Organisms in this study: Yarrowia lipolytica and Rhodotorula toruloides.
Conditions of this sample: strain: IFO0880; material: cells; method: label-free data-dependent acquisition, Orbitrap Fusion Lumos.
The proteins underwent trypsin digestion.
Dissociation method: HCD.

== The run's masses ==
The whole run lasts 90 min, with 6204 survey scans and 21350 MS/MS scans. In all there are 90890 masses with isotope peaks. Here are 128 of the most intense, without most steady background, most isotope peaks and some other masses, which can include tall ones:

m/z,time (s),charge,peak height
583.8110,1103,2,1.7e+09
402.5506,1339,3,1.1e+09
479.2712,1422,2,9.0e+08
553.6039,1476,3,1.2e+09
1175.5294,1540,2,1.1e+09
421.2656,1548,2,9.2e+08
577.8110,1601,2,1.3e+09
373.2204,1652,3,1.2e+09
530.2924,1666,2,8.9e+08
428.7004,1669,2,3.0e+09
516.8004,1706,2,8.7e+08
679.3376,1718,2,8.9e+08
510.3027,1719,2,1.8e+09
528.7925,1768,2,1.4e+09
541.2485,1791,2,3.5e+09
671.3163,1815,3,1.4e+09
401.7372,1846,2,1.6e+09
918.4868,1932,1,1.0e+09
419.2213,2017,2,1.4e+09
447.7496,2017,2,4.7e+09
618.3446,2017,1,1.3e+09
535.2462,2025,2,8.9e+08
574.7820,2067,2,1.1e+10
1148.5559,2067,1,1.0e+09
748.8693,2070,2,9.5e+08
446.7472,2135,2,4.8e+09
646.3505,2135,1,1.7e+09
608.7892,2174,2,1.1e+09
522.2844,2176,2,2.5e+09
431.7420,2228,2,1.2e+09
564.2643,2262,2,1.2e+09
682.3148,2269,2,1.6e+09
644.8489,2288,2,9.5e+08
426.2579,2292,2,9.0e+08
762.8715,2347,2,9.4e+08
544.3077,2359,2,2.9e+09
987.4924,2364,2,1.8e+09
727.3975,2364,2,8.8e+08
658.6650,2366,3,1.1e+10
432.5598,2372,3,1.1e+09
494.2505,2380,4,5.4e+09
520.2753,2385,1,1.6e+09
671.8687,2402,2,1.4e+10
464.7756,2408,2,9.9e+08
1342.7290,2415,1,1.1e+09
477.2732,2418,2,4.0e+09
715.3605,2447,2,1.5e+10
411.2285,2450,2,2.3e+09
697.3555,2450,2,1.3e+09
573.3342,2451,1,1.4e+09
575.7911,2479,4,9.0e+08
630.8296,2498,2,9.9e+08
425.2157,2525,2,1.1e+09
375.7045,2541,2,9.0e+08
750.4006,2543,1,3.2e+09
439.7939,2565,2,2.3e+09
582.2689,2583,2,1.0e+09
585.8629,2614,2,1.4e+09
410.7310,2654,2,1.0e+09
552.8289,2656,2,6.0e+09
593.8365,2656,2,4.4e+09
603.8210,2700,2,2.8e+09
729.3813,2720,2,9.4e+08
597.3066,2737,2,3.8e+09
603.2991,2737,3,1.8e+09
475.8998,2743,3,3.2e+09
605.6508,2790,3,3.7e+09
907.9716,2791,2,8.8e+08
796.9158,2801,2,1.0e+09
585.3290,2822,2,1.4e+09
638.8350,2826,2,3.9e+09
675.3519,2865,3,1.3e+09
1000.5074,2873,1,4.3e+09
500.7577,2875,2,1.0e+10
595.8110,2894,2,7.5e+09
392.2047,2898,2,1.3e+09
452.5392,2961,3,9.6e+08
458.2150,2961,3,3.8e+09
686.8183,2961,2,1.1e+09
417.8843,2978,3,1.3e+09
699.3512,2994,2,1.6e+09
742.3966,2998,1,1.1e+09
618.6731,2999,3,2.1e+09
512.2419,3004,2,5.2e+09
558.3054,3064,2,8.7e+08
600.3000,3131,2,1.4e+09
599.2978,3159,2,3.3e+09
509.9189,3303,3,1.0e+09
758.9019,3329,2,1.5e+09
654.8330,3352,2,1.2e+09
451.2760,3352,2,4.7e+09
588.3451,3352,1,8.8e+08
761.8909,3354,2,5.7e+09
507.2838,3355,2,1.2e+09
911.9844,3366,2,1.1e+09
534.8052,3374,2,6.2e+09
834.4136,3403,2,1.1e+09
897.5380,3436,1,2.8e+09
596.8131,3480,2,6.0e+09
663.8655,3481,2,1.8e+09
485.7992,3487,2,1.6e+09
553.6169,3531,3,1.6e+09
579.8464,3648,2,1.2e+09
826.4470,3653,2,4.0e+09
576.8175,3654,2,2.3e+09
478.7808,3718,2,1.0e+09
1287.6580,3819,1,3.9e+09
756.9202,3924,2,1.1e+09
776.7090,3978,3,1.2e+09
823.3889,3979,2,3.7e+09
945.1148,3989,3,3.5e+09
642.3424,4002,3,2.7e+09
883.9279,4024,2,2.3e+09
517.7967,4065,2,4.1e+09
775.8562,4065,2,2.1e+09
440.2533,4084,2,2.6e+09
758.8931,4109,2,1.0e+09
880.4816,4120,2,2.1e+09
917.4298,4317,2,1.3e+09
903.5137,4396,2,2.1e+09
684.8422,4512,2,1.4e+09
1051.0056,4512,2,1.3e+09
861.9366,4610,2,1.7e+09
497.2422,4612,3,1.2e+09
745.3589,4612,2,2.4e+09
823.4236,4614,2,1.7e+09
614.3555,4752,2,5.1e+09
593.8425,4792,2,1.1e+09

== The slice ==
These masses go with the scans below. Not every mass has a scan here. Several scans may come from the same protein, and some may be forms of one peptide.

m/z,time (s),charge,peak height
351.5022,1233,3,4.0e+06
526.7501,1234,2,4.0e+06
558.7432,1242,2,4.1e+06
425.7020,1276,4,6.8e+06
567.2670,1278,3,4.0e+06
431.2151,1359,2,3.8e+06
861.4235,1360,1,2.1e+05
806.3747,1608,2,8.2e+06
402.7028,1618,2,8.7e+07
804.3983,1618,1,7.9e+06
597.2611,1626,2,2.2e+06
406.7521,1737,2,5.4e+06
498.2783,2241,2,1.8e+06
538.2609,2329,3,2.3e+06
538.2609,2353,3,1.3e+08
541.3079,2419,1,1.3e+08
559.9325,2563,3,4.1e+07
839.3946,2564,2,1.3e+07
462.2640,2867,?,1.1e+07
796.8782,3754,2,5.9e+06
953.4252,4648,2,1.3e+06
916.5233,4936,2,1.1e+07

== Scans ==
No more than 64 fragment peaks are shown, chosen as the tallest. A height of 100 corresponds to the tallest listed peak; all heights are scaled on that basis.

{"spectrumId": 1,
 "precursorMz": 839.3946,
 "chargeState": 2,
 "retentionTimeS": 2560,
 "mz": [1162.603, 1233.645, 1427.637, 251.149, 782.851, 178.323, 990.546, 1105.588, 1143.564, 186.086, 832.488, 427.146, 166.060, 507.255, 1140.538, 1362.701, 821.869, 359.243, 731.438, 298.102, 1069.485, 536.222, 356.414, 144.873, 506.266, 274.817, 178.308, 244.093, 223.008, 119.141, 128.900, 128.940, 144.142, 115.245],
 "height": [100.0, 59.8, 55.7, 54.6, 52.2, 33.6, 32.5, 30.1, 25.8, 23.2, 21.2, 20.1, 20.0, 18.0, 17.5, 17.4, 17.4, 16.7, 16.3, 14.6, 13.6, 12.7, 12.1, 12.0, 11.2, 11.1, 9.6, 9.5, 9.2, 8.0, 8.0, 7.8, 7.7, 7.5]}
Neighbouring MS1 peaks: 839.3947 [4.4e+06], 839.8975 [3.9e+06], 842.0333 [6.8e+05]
Ions assigned: 507.255 [y4] | 1069.485 [y9] | 1140.538 [y10] | 1427.637 [y13] | 782.851 [y14^2+] | 251.149 [b2]
Call: IHGETAGYNDISSWK
How sure: 90%

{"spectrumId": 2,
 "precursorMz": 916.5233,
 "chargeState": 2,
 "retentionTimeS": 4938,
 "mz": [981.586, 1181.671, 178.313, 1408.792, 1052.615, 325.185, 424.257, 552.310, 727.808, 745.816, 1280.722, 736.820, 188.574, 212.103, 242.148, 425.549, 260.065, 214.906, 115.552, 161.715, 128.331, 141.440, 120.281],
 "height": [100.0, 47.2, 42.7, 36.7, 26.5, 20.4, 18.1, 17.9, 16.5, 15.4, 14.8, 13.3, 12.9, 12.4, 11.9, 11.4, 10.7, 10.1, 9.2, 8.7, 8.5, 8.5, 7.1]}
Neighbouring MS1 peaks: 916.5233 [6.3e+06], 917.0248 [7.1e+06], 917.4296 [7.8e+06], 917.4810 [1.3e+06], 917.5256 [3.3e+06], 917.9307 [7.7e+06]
Ions assigned: 981.586 [y9] | 1052.615 [y10] | 1181.671 [y11] | 1280.722 [y12] | 1408.792 [y13] | 212.103 [b2] | 325.185 [b3] | 424.257 [b4] | 552.310 [b5]
Call: NPLVQVEAPPPGVIVFR
How sure: 90%

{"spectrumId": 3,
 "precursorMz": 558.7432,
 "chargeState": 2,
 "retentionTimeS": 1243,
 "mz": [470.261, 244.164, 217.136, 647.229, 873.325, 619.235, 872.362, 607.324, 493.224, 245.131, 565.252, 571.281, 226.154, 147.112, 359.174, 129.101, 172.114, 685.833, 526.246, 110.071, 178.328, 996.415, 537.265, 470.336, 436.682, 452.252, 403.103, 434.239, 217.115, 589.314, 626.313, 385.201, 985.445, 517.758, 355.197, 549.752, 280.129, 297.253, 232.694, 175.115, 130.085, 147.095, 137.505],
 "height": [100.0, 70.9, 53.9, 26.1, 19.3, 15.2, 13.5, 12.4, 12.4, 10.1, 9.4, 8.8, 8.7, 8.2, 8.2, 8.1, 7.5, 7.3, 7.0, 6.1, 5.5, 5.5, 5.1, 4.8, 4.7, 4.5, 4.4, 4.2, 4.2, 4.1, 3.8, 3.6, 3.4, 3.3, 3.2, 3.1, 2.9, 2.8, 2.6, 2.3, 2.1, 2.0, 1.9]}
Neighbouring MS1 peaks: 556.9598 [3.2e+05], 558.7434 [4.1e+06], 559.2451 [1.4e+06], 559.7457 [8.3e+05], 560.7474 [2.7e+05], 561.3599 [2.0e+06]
Ions assigned: 147.112 [y1] | 244.164 [y2] | 470.261 [y4] | 607.324 [y5] | 872.362 [y7] | 436.682 [y7^2+] | 985.445 [y8] | 493.224 [y8^2+] | 245.131 [b2] | 359.174 [b3] | 647.229 [b5] | 873.325 [b7] | 129.101 [y1-H2O] | 130.085 [y1-NH3] | 226.154 [y2-H2O] | 355.197 [y3-H2O] | 452.252 [y4-H2O] | 589.314 [y5-H2O] | 217.136 [a2] | 619.235 [a5] | 403.103 [int NC(+47.98)H] | 110.071 [immonium H]
Call: MINC(+47.98)HPEPK
How sure: 90%

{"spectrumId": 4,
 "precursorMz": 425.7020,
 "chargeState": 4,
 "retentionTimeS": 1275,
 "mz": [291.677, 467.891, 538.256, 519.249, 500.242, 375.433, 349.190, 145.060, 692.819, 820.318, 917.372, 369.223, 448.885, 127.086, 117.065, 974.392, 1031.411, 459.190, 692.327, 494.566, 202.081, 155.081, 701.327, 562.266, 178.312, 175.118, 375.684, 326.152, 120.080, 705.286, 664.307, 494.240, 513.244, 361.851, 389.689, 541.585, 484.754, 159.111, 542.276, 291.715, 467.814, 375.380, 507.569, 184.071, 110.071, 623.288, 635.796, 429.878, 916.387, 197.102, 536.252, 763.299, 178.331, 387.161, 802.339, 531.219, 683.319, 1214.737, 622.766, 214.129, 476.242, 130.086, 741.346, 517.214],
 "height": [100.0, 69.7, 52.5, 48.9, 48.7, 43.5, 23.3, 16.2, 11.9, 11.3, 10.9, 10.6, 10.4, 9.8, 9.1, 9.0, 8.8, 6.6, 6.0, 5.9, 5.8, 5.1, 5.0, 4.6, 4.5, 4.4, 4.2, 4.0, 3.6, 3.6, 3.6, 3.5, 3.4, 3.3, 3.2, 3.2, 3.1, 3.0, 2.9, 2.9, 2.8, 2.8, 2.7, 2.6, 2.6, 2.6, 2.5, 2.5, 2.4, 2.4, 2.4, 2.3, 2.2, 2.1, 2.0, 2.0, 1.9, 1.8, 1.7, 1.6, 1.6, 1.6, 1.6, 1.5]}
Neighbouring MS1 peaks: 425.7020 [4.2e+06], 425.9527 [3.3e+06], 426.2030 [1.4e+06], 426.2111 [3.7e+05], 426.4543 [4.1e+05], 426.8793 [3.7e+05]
Ions assigned: 175.118 [y1] | 369.223 [y3] | 291.677 [y5^2+] | 349.190 [y6^2+] | 484.754 [y8^2+] | 361.851 [y9^3+] | 429.878 [y11^3+] | 448.885 [y12^3+] | 701.327 [y13^2+] | 467.891 [y13^3+] | 500.242 [y14^3+] | 375.433 [y14^4+] | 519.249 [y15^3+] | 389.689 [y15^4+] | 538.256 [y16^3+] | 145.060 [b2] | 202.081 [b3] | 476.242 [y8-NH3^2+] | 562.266 [y10-NH3^2+] | 635.796 [y11-NH3^2+] | 664.307 [y12-NH3^2+] | 692.327 [y13-H2O^2+] | 692.819 [y13-NH3^2+] | 741.346 [y14-NH3^2+] | 184.071 [b3-H2O] | 117.065 [a2] | 127.086 [int GP-CO] | 155.081 [int GP] | 214.129 [int GR] | 387.161 [int DRD] | 531.219 [int PGGFGD] | 120.080 [immonium F] | 375.684 [y14^4+ iso1]
Call: SGGPGGFGDRDDGRPPR
How sure: 99%

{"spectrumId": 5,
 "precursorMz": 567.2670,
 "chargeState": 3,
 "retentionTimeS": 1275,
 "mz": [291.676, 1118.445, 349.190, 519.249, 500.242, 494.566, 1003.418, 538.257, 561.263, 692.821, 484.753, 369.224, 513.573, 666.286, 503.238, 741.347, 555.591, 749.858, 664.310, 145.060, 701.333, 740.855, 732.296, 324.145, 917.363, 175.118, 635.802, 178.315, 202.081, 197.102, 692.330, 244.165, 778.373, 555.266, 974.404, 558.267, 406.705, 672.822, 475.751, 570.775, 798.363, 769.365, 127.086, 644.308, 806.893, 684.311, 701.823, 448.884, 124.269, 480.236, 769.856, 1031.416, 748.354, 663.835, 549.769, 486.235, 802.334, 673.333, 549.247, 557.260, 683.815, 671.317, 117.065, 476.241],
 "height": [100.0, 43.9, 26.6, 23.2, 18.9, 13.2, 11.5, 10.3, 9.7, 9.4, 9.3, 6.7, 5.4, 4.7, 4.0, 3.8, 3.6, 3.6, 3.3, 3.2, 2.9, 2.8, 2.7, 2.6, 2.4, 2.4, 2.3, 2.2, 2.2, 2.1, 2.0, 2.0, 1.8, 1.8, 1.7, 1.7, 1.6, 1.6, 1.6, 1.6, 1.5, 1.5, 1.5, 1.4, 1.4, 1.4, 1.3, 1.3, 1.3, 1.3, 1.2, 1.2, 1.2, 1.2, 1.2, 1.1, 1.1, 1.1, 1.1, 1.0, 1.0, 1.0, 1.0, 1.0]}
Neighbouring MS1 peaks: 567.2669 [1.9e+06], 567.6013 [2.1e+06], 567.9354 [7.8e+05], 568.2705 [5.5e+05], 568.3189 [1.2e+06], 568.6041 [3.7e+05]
The same neutral mass as scan 4, in a different charge state and at about the same time. Shared peaks include scan 4's y3, y5^2+, y6^2+, y8^2+, y13^2+, y14^3+, y15^3+ and y16^3+.
Ions assigned: 175.118 [y1] | 369.224 [y3] | 291.676 [y5^2+] | 349.190 [y6^2+] | 406.705 [y7^2+] | 484.753 [y8^2+] | 570.775 [y10^2+] | 644.308 [y11^2+] | 672.822 [y12^2+] | 701.333 [y13^2+] | 749.858 [y14^2+] | 500.242 [y14^3+] | 778.373 [y15^2+] | 519.249 [y15^3+] | 806.893 [y16^2+] | 538.257 [y16^3+] | 145.060 [b2] | 202.081 [b3] | 732.296 [b9] | 1003.418 [b11] | 1118.445 [b12] | 666.286 [b14^2+] | 475.751 [y8-H2O^2+] | 476.241 [y8-NH3^2+] | 635.802 [y11-NH3^2+] | 664.310 [y12-NH3^2+] | 692.330 [y13-H2O^2+] | 692.821 [y13-NH3^2+] | 740.855 [y14-H2O^2+] | 741.347 [y14-NH3^2+] | 769.365 [y15-H2O^2+] | 769.856 [y15-NH3^2+] | 798.363 [y16-NH3^2+] | 117.065 [a2] | 561.263 [precursor-H2O^3+]
Call: SGGPGGFGDRDDGRPPR
How sure: 99%

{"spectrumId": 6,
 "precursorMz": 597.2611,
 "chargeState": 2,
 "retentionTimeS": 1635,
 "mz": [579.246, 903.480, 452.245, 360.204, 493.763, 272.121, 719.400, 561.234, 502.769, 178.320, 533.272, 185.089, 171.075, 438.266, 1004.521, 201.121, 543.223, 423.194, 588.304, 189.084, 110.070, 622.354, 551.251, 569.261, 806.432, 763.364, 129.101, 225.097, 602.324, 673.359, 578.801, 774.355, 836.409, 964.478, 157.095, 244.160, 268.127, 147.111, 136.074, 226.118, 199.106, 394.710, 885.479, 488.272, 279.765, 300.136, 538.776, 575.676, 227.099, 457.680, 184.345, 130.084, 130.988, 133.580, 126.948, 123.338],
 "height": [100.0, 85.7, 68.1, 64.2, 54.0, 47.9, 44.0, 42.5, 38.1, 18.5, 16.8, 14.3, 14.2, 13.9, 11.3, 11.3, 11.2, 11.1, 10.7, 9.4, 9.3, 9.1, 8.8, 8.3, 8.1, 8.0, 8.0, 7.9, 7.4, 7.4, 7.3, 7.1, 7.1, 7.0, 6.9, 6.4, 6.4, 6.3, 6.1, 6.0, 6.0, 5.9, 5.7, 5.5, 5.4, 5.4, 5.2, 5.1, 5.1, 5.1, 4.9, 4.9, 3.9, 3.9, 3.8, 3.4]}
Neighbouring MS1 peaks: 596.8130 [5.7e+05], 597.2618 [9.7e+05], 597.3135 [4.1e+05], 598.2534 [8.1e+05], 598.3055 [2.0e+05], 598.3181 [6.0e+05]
Ions assigned: none
Call: unassigned

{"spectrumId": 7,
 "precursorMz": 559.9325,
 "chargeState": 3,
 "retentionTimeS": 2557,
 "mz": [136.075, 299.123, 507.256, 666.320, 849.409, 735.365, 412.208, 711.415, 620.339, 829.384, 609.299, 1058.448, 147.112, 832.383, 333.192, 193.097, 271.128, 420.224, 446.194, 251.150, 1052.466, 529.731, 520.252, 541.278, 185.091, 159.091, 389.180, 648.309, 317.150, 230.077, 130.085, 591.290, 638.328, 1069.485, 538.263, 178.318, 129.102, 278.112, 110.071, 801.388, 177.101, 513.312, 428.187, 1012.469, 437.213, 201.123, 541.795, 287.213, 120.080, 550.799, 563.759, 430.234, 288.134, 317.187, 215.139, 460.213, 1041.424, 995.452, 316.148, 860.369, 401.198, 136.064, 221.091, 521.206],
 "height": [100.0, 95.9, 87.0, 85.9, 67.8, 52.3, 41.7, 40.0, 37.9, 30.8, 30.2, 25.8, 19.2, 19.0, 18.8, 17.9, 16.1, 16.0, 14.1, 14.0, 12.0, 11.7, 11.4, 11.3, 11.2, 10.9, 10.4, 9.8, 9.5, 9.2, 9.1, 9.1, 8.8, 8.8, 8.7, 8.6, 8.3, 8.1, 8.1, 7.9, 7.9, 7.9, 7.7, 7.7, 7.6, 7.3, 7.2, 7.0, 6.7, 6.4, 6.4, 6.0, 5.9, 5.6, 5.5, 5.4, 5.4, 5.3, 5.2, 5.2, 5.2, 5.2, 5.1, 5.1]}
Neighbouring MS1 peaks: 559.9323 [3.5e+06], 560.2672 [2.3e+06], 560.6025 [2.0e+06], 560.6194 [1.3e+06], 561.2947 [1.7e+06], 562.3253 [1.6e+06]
The same neutral mass as scan 1, in a different charge state and at about the same time. The peaks in common include scan 1's b2, y4 and y9.
Ions assigned: 147.112 [y1] | 333.192 [y2] | 420.224 [y3] | 507.256 [y4] | 620.339 [y5] | 735.365 [y6] | 849.409 [y7] | 1012.469 [y8] | 1069.485 [y9] | 251.150 [b2] | 437.213 [b4] | 538.263 [b5] | 609.299 [b6] | 666.320 [b7] | 829.384 [b8] | 1058.448 [b10] | 529.731 [b10^2+] | 129.102 [y1-H2O] | 130.085 [y1-NH3] | 832.383 [y7-NH3] | 995.452 [y8-NH3] | 1052.466 [y9-NH3] | 520.252 [b5-H2O] | 591.290 [b6-H2O] | 648.309 [b7-H2O] | 1041.424 [b10-NH3] | 638.328 [a7] | 801.388 [a8] | 193.097 [int GY-CO] | 201.123 [int IS] | 221.091 [int GY] | 230.077 [int ND] | 278.112 [int YN] | 316.148 [int DIS] | 110.071 [immonium H] | 136.075 [immonium Y] | 159.091 [immonium W]
Call: IHGETAGYNDISSWK
How sure: 99%

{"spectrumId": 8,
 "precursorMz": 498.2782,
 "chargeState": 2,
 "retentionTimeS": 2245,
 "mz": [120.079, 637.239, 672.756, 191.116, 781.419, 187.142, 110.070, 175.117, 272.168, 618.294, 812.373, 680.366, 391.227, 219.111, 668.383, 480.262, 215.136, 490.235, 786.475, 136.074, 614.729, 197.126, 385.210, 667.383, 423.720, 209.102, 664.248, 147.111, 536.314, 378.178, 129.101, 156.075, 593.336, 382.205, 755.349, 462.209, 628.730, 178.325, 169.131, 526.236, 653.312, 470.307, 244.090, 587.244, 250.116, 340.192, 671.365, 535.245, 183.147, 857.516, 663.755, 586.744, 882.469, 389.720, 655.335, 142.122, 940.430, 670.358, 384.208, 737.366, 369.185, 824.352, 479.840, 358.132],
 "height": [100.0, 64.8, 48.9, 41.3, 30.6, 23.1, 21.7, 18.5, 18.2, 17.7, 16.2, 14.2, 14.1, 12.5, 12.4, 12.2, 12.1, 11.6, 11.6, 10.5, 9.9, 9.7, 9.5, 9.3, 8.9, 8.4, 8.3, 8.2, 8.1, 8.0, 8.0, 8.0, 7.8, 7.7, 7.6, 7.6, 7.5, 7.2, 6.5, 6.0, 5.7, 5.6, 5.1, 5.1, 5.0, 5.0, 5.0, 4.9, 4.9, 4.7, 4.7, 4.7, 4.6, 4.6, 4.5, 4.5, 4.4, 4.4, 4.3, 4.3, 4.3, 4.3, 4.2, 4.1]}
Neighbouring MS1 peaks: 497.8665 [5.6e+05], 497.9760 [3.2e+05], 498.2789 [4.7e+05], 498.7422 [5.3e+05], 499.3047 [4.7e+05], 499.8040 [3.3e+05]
Ions assigned: 156.075 [y1] | 340.192 [y3] | 536.314 [y5] | 593.336 [y6] | 680.366 [y7] | 781.419 [y8] | 882.469 [y9] | 215.136 [b2] | 209.102 [y2-H2O] | 382.205 [y8-H2O^2+] | 197.126 [b2-H2O] | 385.210 [b4-H2O] | 187.142 [a2] | 110.070 [immonium H]
Call: LTTSGPVLAH
How sure: 99%

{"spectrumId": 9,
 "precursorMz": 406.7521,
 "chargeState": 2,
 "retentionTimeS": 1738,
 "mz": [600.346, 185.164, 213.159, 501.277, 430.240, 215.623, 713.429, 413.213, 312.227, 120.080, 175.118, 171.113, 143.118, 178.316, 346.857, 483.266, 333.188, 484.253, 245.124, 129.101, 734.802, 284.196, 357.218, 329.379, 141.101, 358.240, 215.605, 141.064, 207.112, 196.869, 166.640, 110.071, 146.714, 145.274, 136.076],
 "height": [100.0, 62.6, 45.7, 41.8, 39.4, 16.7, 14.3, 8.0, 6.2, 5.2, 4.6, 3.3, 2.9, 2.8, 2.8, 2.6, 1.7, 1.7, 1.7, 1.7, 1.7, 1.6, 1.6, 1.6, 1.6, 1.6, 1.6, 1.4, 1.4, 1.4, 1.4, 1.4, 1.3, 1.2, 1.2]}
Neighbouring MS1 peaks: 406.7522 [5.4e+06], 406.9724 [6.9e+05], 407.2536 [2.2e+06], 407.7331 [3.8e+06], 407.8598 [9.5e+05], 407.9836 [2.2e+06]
Ions assigned: 175.118 [y1] | 333.188 [y3] | 430.240 [y4] | 215.623 [y4^2+] | 501.277 [y5] | 600.346 [y6] | 713.429 [y7] | 357.218 [y7^2+] | 213.159 [b2] | 312.227 [b3] | 245.124 [y2-NH3] | 413.213 [y4-NH3] | 207.112 [y4-NH3^2+] | 483.266 [y5-H2O] | 484.253 [y5-NH3] | 185.164 [a2] | 143.118 [int VA-CO] | 171.113 [int VA] | 284.196 [int LVA]
Call: VLVAPASR
How sure: 99%

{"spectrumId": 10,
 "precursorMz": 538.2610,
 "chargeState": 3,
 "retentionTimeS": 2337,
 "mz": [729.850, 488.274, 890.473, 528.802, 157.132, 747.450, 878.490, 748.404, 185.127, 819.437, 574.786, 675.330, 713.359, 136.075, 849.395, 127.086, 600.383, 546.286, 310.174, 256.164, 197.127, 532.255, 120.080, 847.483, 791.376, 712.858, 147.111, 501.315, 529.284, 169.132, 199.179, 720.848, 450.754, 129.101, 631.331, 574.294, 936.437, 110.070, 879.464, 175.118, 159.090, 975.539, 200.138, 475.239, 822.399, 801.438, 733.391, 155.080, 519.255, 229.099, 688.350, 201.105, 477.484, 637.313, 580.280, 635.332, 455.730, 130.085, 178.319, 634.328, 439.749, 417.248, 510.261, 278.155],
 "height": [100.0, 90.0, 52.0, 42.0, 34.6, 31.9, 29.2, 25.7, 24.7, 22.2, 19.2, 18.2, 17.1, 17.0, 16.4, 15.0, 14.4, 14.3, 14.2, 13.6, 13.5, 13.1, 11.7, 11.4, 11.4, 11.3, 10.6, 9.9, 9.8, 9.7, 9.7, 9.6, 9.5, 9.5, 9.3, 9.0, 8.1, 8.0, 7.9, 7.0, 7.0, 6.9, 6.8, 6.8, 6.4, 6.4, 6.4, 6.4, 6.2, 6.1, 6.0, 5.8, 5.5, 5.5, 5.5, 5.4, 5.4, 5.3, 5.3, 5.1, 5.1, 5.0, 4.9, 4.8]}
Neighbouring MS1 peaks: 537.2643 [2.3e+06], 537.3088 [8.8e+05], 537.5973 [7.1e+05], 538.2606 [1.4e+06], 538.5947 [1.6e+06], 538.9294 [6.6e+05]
Ions assigned: 175.118 [y1] | 417.248 [y3] | 546.286 [y4] | 675.330 [y5] | 822.399 [y6] | 936.437 [y8] | 729.850 [y13^2+] | 519.255 [y14^3+] | 155.080 [b2] | 580.280 [b6] | 791.376 [b9] | 720.848 [y13-H2O^2+] | 127.086 [a2] | 532.255 [precursor-H2O^3+] | 120.080 [immonium F]
Call: GPPRDGPGGFEEIER
How sure: 99%
Apparently also in the isolation window: VPMFVTRPK/2 at m/z 537.81, with 147.111 [y1] | 197.127 [b2] | 475.239 [b4] | 501.315 [y4] | 600.383 [y5] | 747.450 [y6] | 878.490 [y7] | 975.539 [y8]

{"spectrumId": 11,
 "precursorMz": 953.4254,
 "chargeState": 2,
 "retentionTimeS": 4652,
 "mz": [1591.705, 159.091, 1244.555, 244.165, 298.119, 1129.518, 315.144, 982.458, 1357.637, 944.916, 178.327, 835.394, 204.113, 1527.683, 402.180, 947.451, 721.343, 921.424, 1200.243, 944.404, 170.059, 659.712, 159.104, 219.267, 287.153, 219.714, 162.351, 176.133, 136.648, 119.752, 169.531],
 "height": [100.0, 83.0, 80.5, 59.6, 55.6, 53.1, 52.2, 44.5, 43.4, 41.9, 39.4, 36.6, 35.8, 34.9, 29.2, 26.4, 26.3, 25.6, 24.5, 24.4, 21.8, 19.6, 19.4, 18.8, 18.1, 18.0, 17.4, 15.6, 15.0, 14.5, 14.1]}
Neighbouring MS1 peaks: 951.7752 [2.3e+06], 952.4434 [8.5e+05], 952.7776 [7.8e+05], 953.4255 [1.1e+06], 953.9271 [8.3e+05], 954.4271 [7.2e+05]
Ions assigned: 244.165 [y2] | 721.343 [y6] | 835.394 [y7] | 982.458 [y8] | 1129.518 [y9] | 1244.555 [y10] | 1357.637 [y11] | 1591.705 [y13] | 315.144 [b2] | 402.180 [b3] | 298.119 [b2-NH3] | 921.424 [precursor-CH4SO^2+] | 944.916 [precursor-NH3^2+] | 159.091 [immonium W]
Call: WQSM(+15.99)LDFFNAYDQPK
How sure: 99%

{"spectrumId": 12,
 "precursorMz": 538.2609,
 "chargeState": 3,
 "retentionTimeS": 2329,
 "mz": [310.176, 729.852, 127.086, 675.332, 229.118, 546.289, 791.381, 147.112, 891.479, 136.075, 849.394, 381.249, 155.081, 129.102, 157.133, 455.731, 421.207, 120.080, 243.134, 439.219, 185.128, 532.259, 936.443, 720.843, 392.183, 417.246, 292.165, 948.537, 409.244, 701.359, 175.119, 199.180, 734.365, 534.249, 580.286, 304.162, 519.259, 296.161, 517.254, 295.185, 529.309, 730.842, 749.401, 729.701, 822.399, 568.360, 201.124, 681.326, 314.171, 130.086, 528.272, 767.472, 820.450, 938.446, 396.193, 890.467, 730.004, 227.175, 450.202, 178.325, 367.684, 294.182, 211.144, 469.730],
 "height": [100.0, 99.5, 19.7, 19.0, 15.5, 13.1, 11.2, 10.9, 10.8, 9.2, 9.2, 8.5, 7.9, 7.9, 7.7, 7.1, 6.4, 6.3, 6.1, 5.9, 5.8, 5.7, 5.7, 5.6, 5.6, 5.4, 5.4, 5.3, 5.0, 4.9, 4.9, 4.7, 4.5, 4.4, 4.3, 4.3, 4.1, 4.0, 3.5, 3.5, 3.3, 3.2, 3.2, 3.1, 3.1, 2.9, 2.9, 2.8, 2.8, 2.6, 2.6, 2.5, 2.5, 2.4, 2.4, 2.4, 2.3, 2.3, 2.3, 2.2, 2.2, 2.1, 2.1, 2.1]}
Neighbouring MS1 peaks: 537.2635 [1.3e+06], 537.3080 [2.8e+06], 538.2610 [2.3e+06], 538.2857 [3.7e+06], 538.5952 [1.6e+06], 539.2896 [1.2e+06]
Same precursor as scan 10 and at about the same time. Recurring here: that scan's y1, y3, y4, y5, y6, y8, y13^2+ and y14^3+.
Ions assigned: 175.119 [y1] | 304.162 [y2] | 417.246 [y3] | 546.289 [y4] | 675.332 [y5] | 822.399 [y6] | 936.443 [y8] | 517.254 [y9^2+] | 681.326 [y12^2+] | 729.852 [y13^2+] | 519.259 [y14^3+] | 155.081 [b2] | 580.286 [b6] | 734.365 [b8] | 367.684 [b8^2+] | 791.381 [b9] | 396.193 [b9^2+] | 938.446 [b10] | 469.730 [b10^2+] | 534.249 [b11^2+] | 528.272 [y4-H2O] | 720.843 [y13-H2O^2+] | 127.086 [a2] | 532.259 [precursor-H2O^3+] | 243.134 [int EI] | 120.080 [immonium F]
Call: GPPRDGPGGFEEIER
How sure: 99%

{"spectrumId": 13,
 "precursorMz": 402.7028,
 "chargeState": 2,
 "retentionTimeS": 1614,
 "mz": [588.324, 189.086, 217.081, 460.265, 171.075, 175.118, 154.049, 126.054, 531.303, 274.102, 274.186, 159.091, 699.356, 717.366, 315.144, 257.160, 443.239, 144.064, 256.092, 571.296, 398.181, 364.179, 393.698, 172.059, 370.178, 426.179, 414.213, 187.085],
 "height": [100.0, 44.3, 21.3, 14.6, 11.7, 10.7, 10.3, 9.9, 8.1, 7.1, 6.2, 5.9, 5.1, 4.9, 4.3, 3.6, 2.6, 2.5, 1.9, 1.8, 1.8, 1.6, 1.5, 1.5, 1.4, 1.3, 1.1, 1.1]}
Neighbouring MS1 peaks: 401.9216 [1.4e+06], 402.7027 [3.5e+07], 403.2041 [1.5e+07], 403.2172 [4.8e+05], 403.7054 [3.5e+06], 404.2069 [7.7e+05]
Ions assigned: 175.118 [y1] | 274.186 [y2] | 460.265 [y3] | 531.303 [y4] | 588.324 [y5] | 717.366 [y6] | 217.081 [b2] | 274.102 [b3] | 257.160 [y2-NH3] | 443.239 [y3-NH3] | 571.296 [y5-NH3] | 699.356 [y6-H2O] | 256.092 [b3-H2O] | 189.086 [a2] | 393.698 [precursor-H2O^2+] | 315.144 [int GAW] | 414.213 [int GAWV] | 159.091 [immonium W]
Call: SEGAWVR
How sure: 99%

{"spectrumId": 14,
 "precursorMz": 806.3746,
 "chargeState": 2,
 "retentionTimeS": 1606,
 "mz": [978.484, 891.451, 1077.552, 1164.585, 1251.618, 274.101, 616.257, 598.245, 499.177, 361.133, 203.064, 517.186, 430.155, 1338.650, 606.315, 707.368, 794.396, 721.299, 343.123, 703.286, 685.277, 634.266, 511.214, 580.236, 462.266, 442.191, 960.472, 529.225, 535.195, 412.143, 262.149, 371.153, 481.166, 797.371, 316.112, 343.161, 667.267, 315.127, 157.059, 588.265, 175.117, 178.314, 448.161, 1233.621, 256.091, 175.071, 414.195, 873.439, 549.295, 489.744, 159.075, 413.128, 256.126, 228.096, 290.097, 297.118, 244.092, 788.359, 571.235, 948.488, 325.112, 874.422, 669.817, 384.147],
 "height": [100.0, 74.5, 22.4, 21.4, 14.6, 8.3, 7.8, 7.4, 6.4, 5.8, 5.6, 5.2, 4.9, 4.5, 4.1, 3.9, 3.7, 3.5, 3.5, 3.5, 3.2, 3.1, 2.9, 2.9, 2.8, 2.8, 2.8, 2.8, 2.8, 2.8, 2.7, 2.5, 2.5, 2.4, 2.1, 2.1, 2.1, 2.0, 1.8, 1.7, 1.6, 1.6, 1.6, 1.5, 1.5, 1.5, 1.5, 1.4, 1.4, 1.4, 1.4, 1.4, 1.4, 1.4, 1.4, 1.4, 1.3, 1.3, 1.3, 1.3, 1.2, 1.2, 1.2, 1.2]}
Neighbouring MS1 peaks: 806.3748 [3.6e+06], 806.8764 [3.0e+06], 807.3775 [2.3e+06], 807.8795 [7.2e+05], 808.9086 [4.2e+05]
Ions assigned: 175.117 [y1] | 262.149 [y2] | 462.266 [y4] | 549.295 [y5] | 606.315 [y6] | 707.368 [y7] | 794.396 [y8] | 891.451 [y9] | 978.484 [y10] | 489.744 [y10^2+] | 1077.552 [y11] | 1164.585 [y12] | 1251.618 [y13] | 1338.650 [y14] | 669.817 [y14^2+] | 203.064 [b2] | 274.101 [b3] | 361.133 [b4] | 448.161 [b5] | 535.195 [b6] | 634.266 [b7] | 721.299 [b8] | 873.439 [y9-H2O] | 874.422 [y9-NH3] | 960.472 [y10-H2O] | 1233.621 [y13-H2O] | 256.091 [b3-H2O] | 343.123 [b4-H2O] | 430.155 [b5-H2O] | 517.186 [b6-H2O] | 616.257 [b7-H2O] | 703.286 [b8-H2O] | 175.071 [a2] | 797.371 [precursor-H2O^2+] | 159.075 [int AS] | 343.161 [int PSTG]
Call: SDASSSVSPSTGSSISR
How sure: 99%

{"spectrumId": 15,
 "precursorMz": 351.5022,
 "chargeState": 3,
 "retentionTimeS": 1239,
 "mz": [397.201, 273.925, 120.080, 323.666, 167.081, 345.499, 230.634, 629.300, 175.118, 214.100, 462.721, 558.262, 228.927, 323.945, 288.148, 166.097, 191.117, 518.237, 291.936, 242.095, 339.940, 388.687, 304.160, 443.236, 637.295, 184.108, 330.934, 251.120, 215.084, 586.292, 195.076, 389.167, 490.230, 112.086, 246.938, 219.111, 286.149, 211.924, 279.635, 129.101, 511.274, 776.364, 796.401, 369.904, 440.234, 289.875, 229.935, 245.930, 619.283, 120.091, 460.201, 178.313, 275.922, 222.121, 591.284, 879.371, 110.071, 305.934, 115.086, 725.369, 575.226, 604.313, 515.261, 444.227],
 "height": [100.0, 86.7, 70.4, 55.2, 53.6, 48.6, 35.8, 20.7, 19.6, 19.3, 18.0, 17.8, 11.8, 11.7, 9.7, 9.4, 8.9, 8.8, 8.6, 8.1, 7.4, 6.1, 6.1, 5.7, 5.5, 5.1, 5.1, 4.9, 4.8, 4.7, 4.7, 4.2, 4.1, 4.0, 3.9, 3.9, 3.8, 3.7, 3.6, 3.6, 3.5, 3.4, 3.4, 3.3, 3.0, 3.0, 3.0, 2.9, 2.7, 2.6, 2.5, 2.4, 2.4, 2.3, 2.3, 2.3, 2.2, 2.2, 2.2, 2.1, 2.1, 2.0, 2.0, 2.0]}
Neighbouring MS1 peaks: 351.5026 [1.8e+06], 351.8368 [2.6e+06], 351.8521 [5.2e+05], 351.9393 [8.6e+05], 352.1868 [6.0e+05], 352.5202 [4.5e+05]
Ions assigned: 175.118 [y1] | 304.160 [y2] | 230.634 [y3^2+] | 288.148 [y4^2+] | 323.666 [y5^2+] | 397.201 [y6^2+] | 462.721 [y7^2+] | 286.149 [y2-H2O] | 443.236 [y3-NH3] | 222.121 [y3-NH3^2+] | 558.262 [y4-NH3] | 279.635 [y4-NH3^2+] | 629.300 [y5-NH3] | 776.364 [y6-NH3] | 388.687 [y6-NH3^2+] | 242.095 [b2-H2O] | 389.167 [b3-H2O] | 460.201 [b4-H2O] | 575.226 [b5-H2O] | 345.499 [precursor-H2O^3+] | 191.117 [int FA-CO] | 219.111 [int FA] | 112.086 [immonium R-NH3] | 120.080 [immonium F]
Call: QMFADRER
How sure: 99%
Apparently also in the isolation window: TGVADVAHQR/3 at m/z 351.85, with 440.234 [y3] | 511.274 [y4] | 725.369 [y6] | 796.401 [y7]

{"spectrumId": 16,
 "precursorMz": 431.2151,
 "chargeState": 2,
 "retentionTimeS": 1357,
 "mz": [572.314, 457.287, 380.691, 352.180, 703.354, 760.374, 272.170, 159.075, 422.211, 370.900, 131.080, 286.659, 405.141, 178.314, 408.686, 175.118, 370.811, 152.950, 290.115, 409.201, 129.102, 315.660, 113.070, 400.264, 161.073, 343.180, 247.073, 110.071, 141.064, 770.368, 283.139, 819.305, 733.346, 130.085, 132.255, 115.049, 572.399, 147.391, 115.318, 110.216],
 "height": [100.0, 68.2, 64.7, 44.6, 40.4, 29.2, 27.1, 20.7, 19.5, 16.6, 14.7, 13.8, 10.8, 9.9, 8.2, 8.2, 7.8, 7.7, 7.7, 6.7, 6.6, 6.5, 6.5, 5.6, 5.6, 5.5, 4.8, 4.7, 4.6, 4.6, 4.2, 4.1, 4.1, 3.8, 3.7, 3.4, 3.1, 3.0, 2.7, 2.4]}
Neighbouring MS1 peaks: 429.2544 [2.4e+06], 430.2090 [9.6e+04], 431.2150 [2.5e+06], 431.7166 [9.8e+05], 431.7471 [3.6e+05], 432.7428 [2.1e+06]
Ions assigned: 175.118 [y1] | 272.170 [y2] | 400.264 [y3] | 457.287 [y4] | 572.314 [y5] | 286.659 [y5^2+] | 703.354 [y6] | 352.180 [y6^2+] | 760.374 [y7] | 380.691 [y7^2+] | 159.075 [b2] | 290.115 [b3] | 405.141 [b4] | 141.064 [b2-H2O] | 131.080 [a2] | 422.211 [precursor-H2O^2+] | 247.073 [int MD]
Call: TGMDGKPR
How sure: 99%

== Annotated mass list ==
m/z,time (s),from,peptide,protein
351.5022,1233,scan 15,QMFADRER,BY PROTMAP: gi|472581792|gb|EMS19507.1| translation initiation factor eIF-4B [Rhodosporidium toruloides NP11] gi|647402528|emb|CDR48761.1| RHTO0S20e00826g1_1 [Rhodosporidium toruloides] (A0A0K3CMK3)
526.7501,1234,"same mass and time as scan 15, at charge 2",QMFADRER,BY PROTMAP: gi|472581792|gb|EMS19507.1| translation initiation factor eIF-4B [Rhodosporidium toruloides NP11] gi|647402528|emb|CDR48761.1| RHTO0S20e00826g1_1 [Rhodosporidium toruloides] (A0A0K3CMK3)
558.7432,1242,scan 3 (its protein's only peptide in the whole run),MINC(+47.98)HPEPK,Pre-mRNA-splicing factor CLF1 (A0A511KB38) (rests on one peptide)
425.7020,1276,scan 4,SGGPGGFGDRDDGRPPR,BY PROTMAP: gi|472581792|gb|EMS19507.1| translation initiation factor eIF-4B [Rhodosporidium toruloides NP11] gi|647402528|emb|CDR48761.1| RHTO0S20e00826g1_1 [Rhodosporidium toruloides] (A0A0K3CMK3)
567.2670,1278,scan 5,SGGPGGFGDRDDGRPPR,BY PROTMAP: gi|472581792|gb|EMS19507.1| translation initiation factor eIF-4B [Rhodosporidium toruloides NP11] gi|647402528|emb|CDR48761.1| RHTO0S20e00826g1_1 [Rhodosporidium toruloides] (A0A0K3CMK3)
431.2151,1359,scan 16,TGMDGKPR,BY PROTMAP: gi|472581792|gb|EMS19507.1| translation initiation factor eIF-4B [Rhodosporidium toruloides NP11] gi|647402528|emb|CDR48761.1| RHTO0S20e00826g1_1 [Rhodosporidium toruloides] (A0A0K3CMK3)
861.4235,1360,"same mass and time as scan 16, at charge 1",TGMDGKPR,BY PROTMAP: gi|472581792|gb|EMS19507.1| translation initiation factor eIF-4B [Rhodosporidium toruloides NP11] gi|647402528|emb|CDR48761.1| RHTO0S20e00826g1_1 [Rhodosporidium toruloides] (A0A0K3CMK3)
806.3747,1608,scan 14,SDASSSVSPSTGSSISR,Cyclin-domain containing protein (A0A2T0A0X8)
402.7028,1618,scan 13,SEGAWVR,BY PROTMAP: gi|472581792|gb|EMS19507.1| translation initiation factor eIF-4B [Rhodosporidium toruloides NP11] gi|647402528|emb|CDR48761.1| RHTO0S20e00826g1_1 [Rhodosporidium toruloides] (A0A0K3CMK3)
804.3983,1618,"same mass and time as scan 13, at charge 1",SEGAWVR,BY PROTMAP: gi|472581792|gb|EMS19507.1| translation initiation factor eIF-4B [Rhodosporidium toruloides NP11] gi|647402528|emb|CDR48761.1| RHTO0S20e00826g1_1 [Rhodosporidium toruloides] (A0A0K3CMK3)
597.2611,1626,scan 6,unassigned,-
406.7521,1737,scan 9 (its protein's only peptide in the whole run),VLVAPASR,RHTO0S03e11320g1_1 (A0A061ATC0) (rests on one peptide)
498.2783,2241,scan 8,LTTSGPVLAH,Cyclin-domain containing protein (A0A2T0A0X8)
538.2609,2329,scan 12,GPPRDGPGGFEEIER,BY PROTMAP: gi|472581792|gb|EMS19507.1| translation initiation factor eIF-4B [Rhodosporidium toruloides NP11] gi|647402528|emb|CDR48761.1| RHTO0S20e00826g1_1 [Rhodosporidium toruloides] (A0A0K3CMK3)
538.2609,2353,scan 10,GPPRDGPGGFEEIER,BY PROTMAP: gi|472581792|gb|EMS19507.1| translation initiation factor eIF-4B [Rhodosporidium toruloides NP11] gi|647402528|emb|CDR48761.1| RHTO0S20e00826g1_1 [Rhodosporidium toruloides] (A0A0K3CMK3)
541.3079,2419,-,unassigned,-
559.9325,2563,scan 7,IHGETAGYNDISSWK,Thiamine diphosphate-binding fold (A0A2T0A4U6)
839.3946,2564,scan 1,IHGETAGYNDISSWK,Thiamine diphosphate-binding fold (A0A2T0A4U6)
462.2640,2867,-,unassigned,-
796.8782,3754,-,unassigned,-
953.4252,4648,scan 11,WQSM(+15.99)LDFFNAYDQPK,Thiamine diphosphate-binding fold (A0A2T0A4U6)
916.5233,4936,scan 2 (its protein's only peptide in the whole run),NPLVQVEAPPPGVIVFR,BY PROTMAP: gi|472588148|gb|EMS25620.1| sulfate permease [Rhodosporidium toruloides NP11] gi|647395934|emb|CDR37845.1| RHTO0S03e00254g1_1 [Rhodosporidium toruloides] (A0A0K3CME0) (rests on one peptide)

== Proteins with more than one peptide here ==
- Scans 1, 7 and 11: 2 peptides of Thiamine diphosphate-binding fold (AAT19DRAFT_15791, A0A2T0A4U6). These scans cover residues 598-627 of its 684 residues.
- Scans 4, 5, 10, 12, 13, 15 and 16: 5 peptides of BY PROTMAP: gi|472581792|gb|EMS19507.1| translation initiation factor eIF-4B [Rhodosporidium toruloides NP11] gi|647402528|emb|CDR48761.1| RHTO0S20e00826g1_1 [Rhodosporidium toruloides] (FGENESH: predicted gene_15.31, A0A0K3CMK3). These scans cover residues 67-83, 126-133, 207-221, 294-301 and 422-428 of its 501 residues.
- Scans 8 and 14: 2 peptides of Cyclin-domain containing protein (AAT19DRAFT_9770, A0A2T0A0X8). These scans cover residues 227-236 and 329-345 of its 503 residues.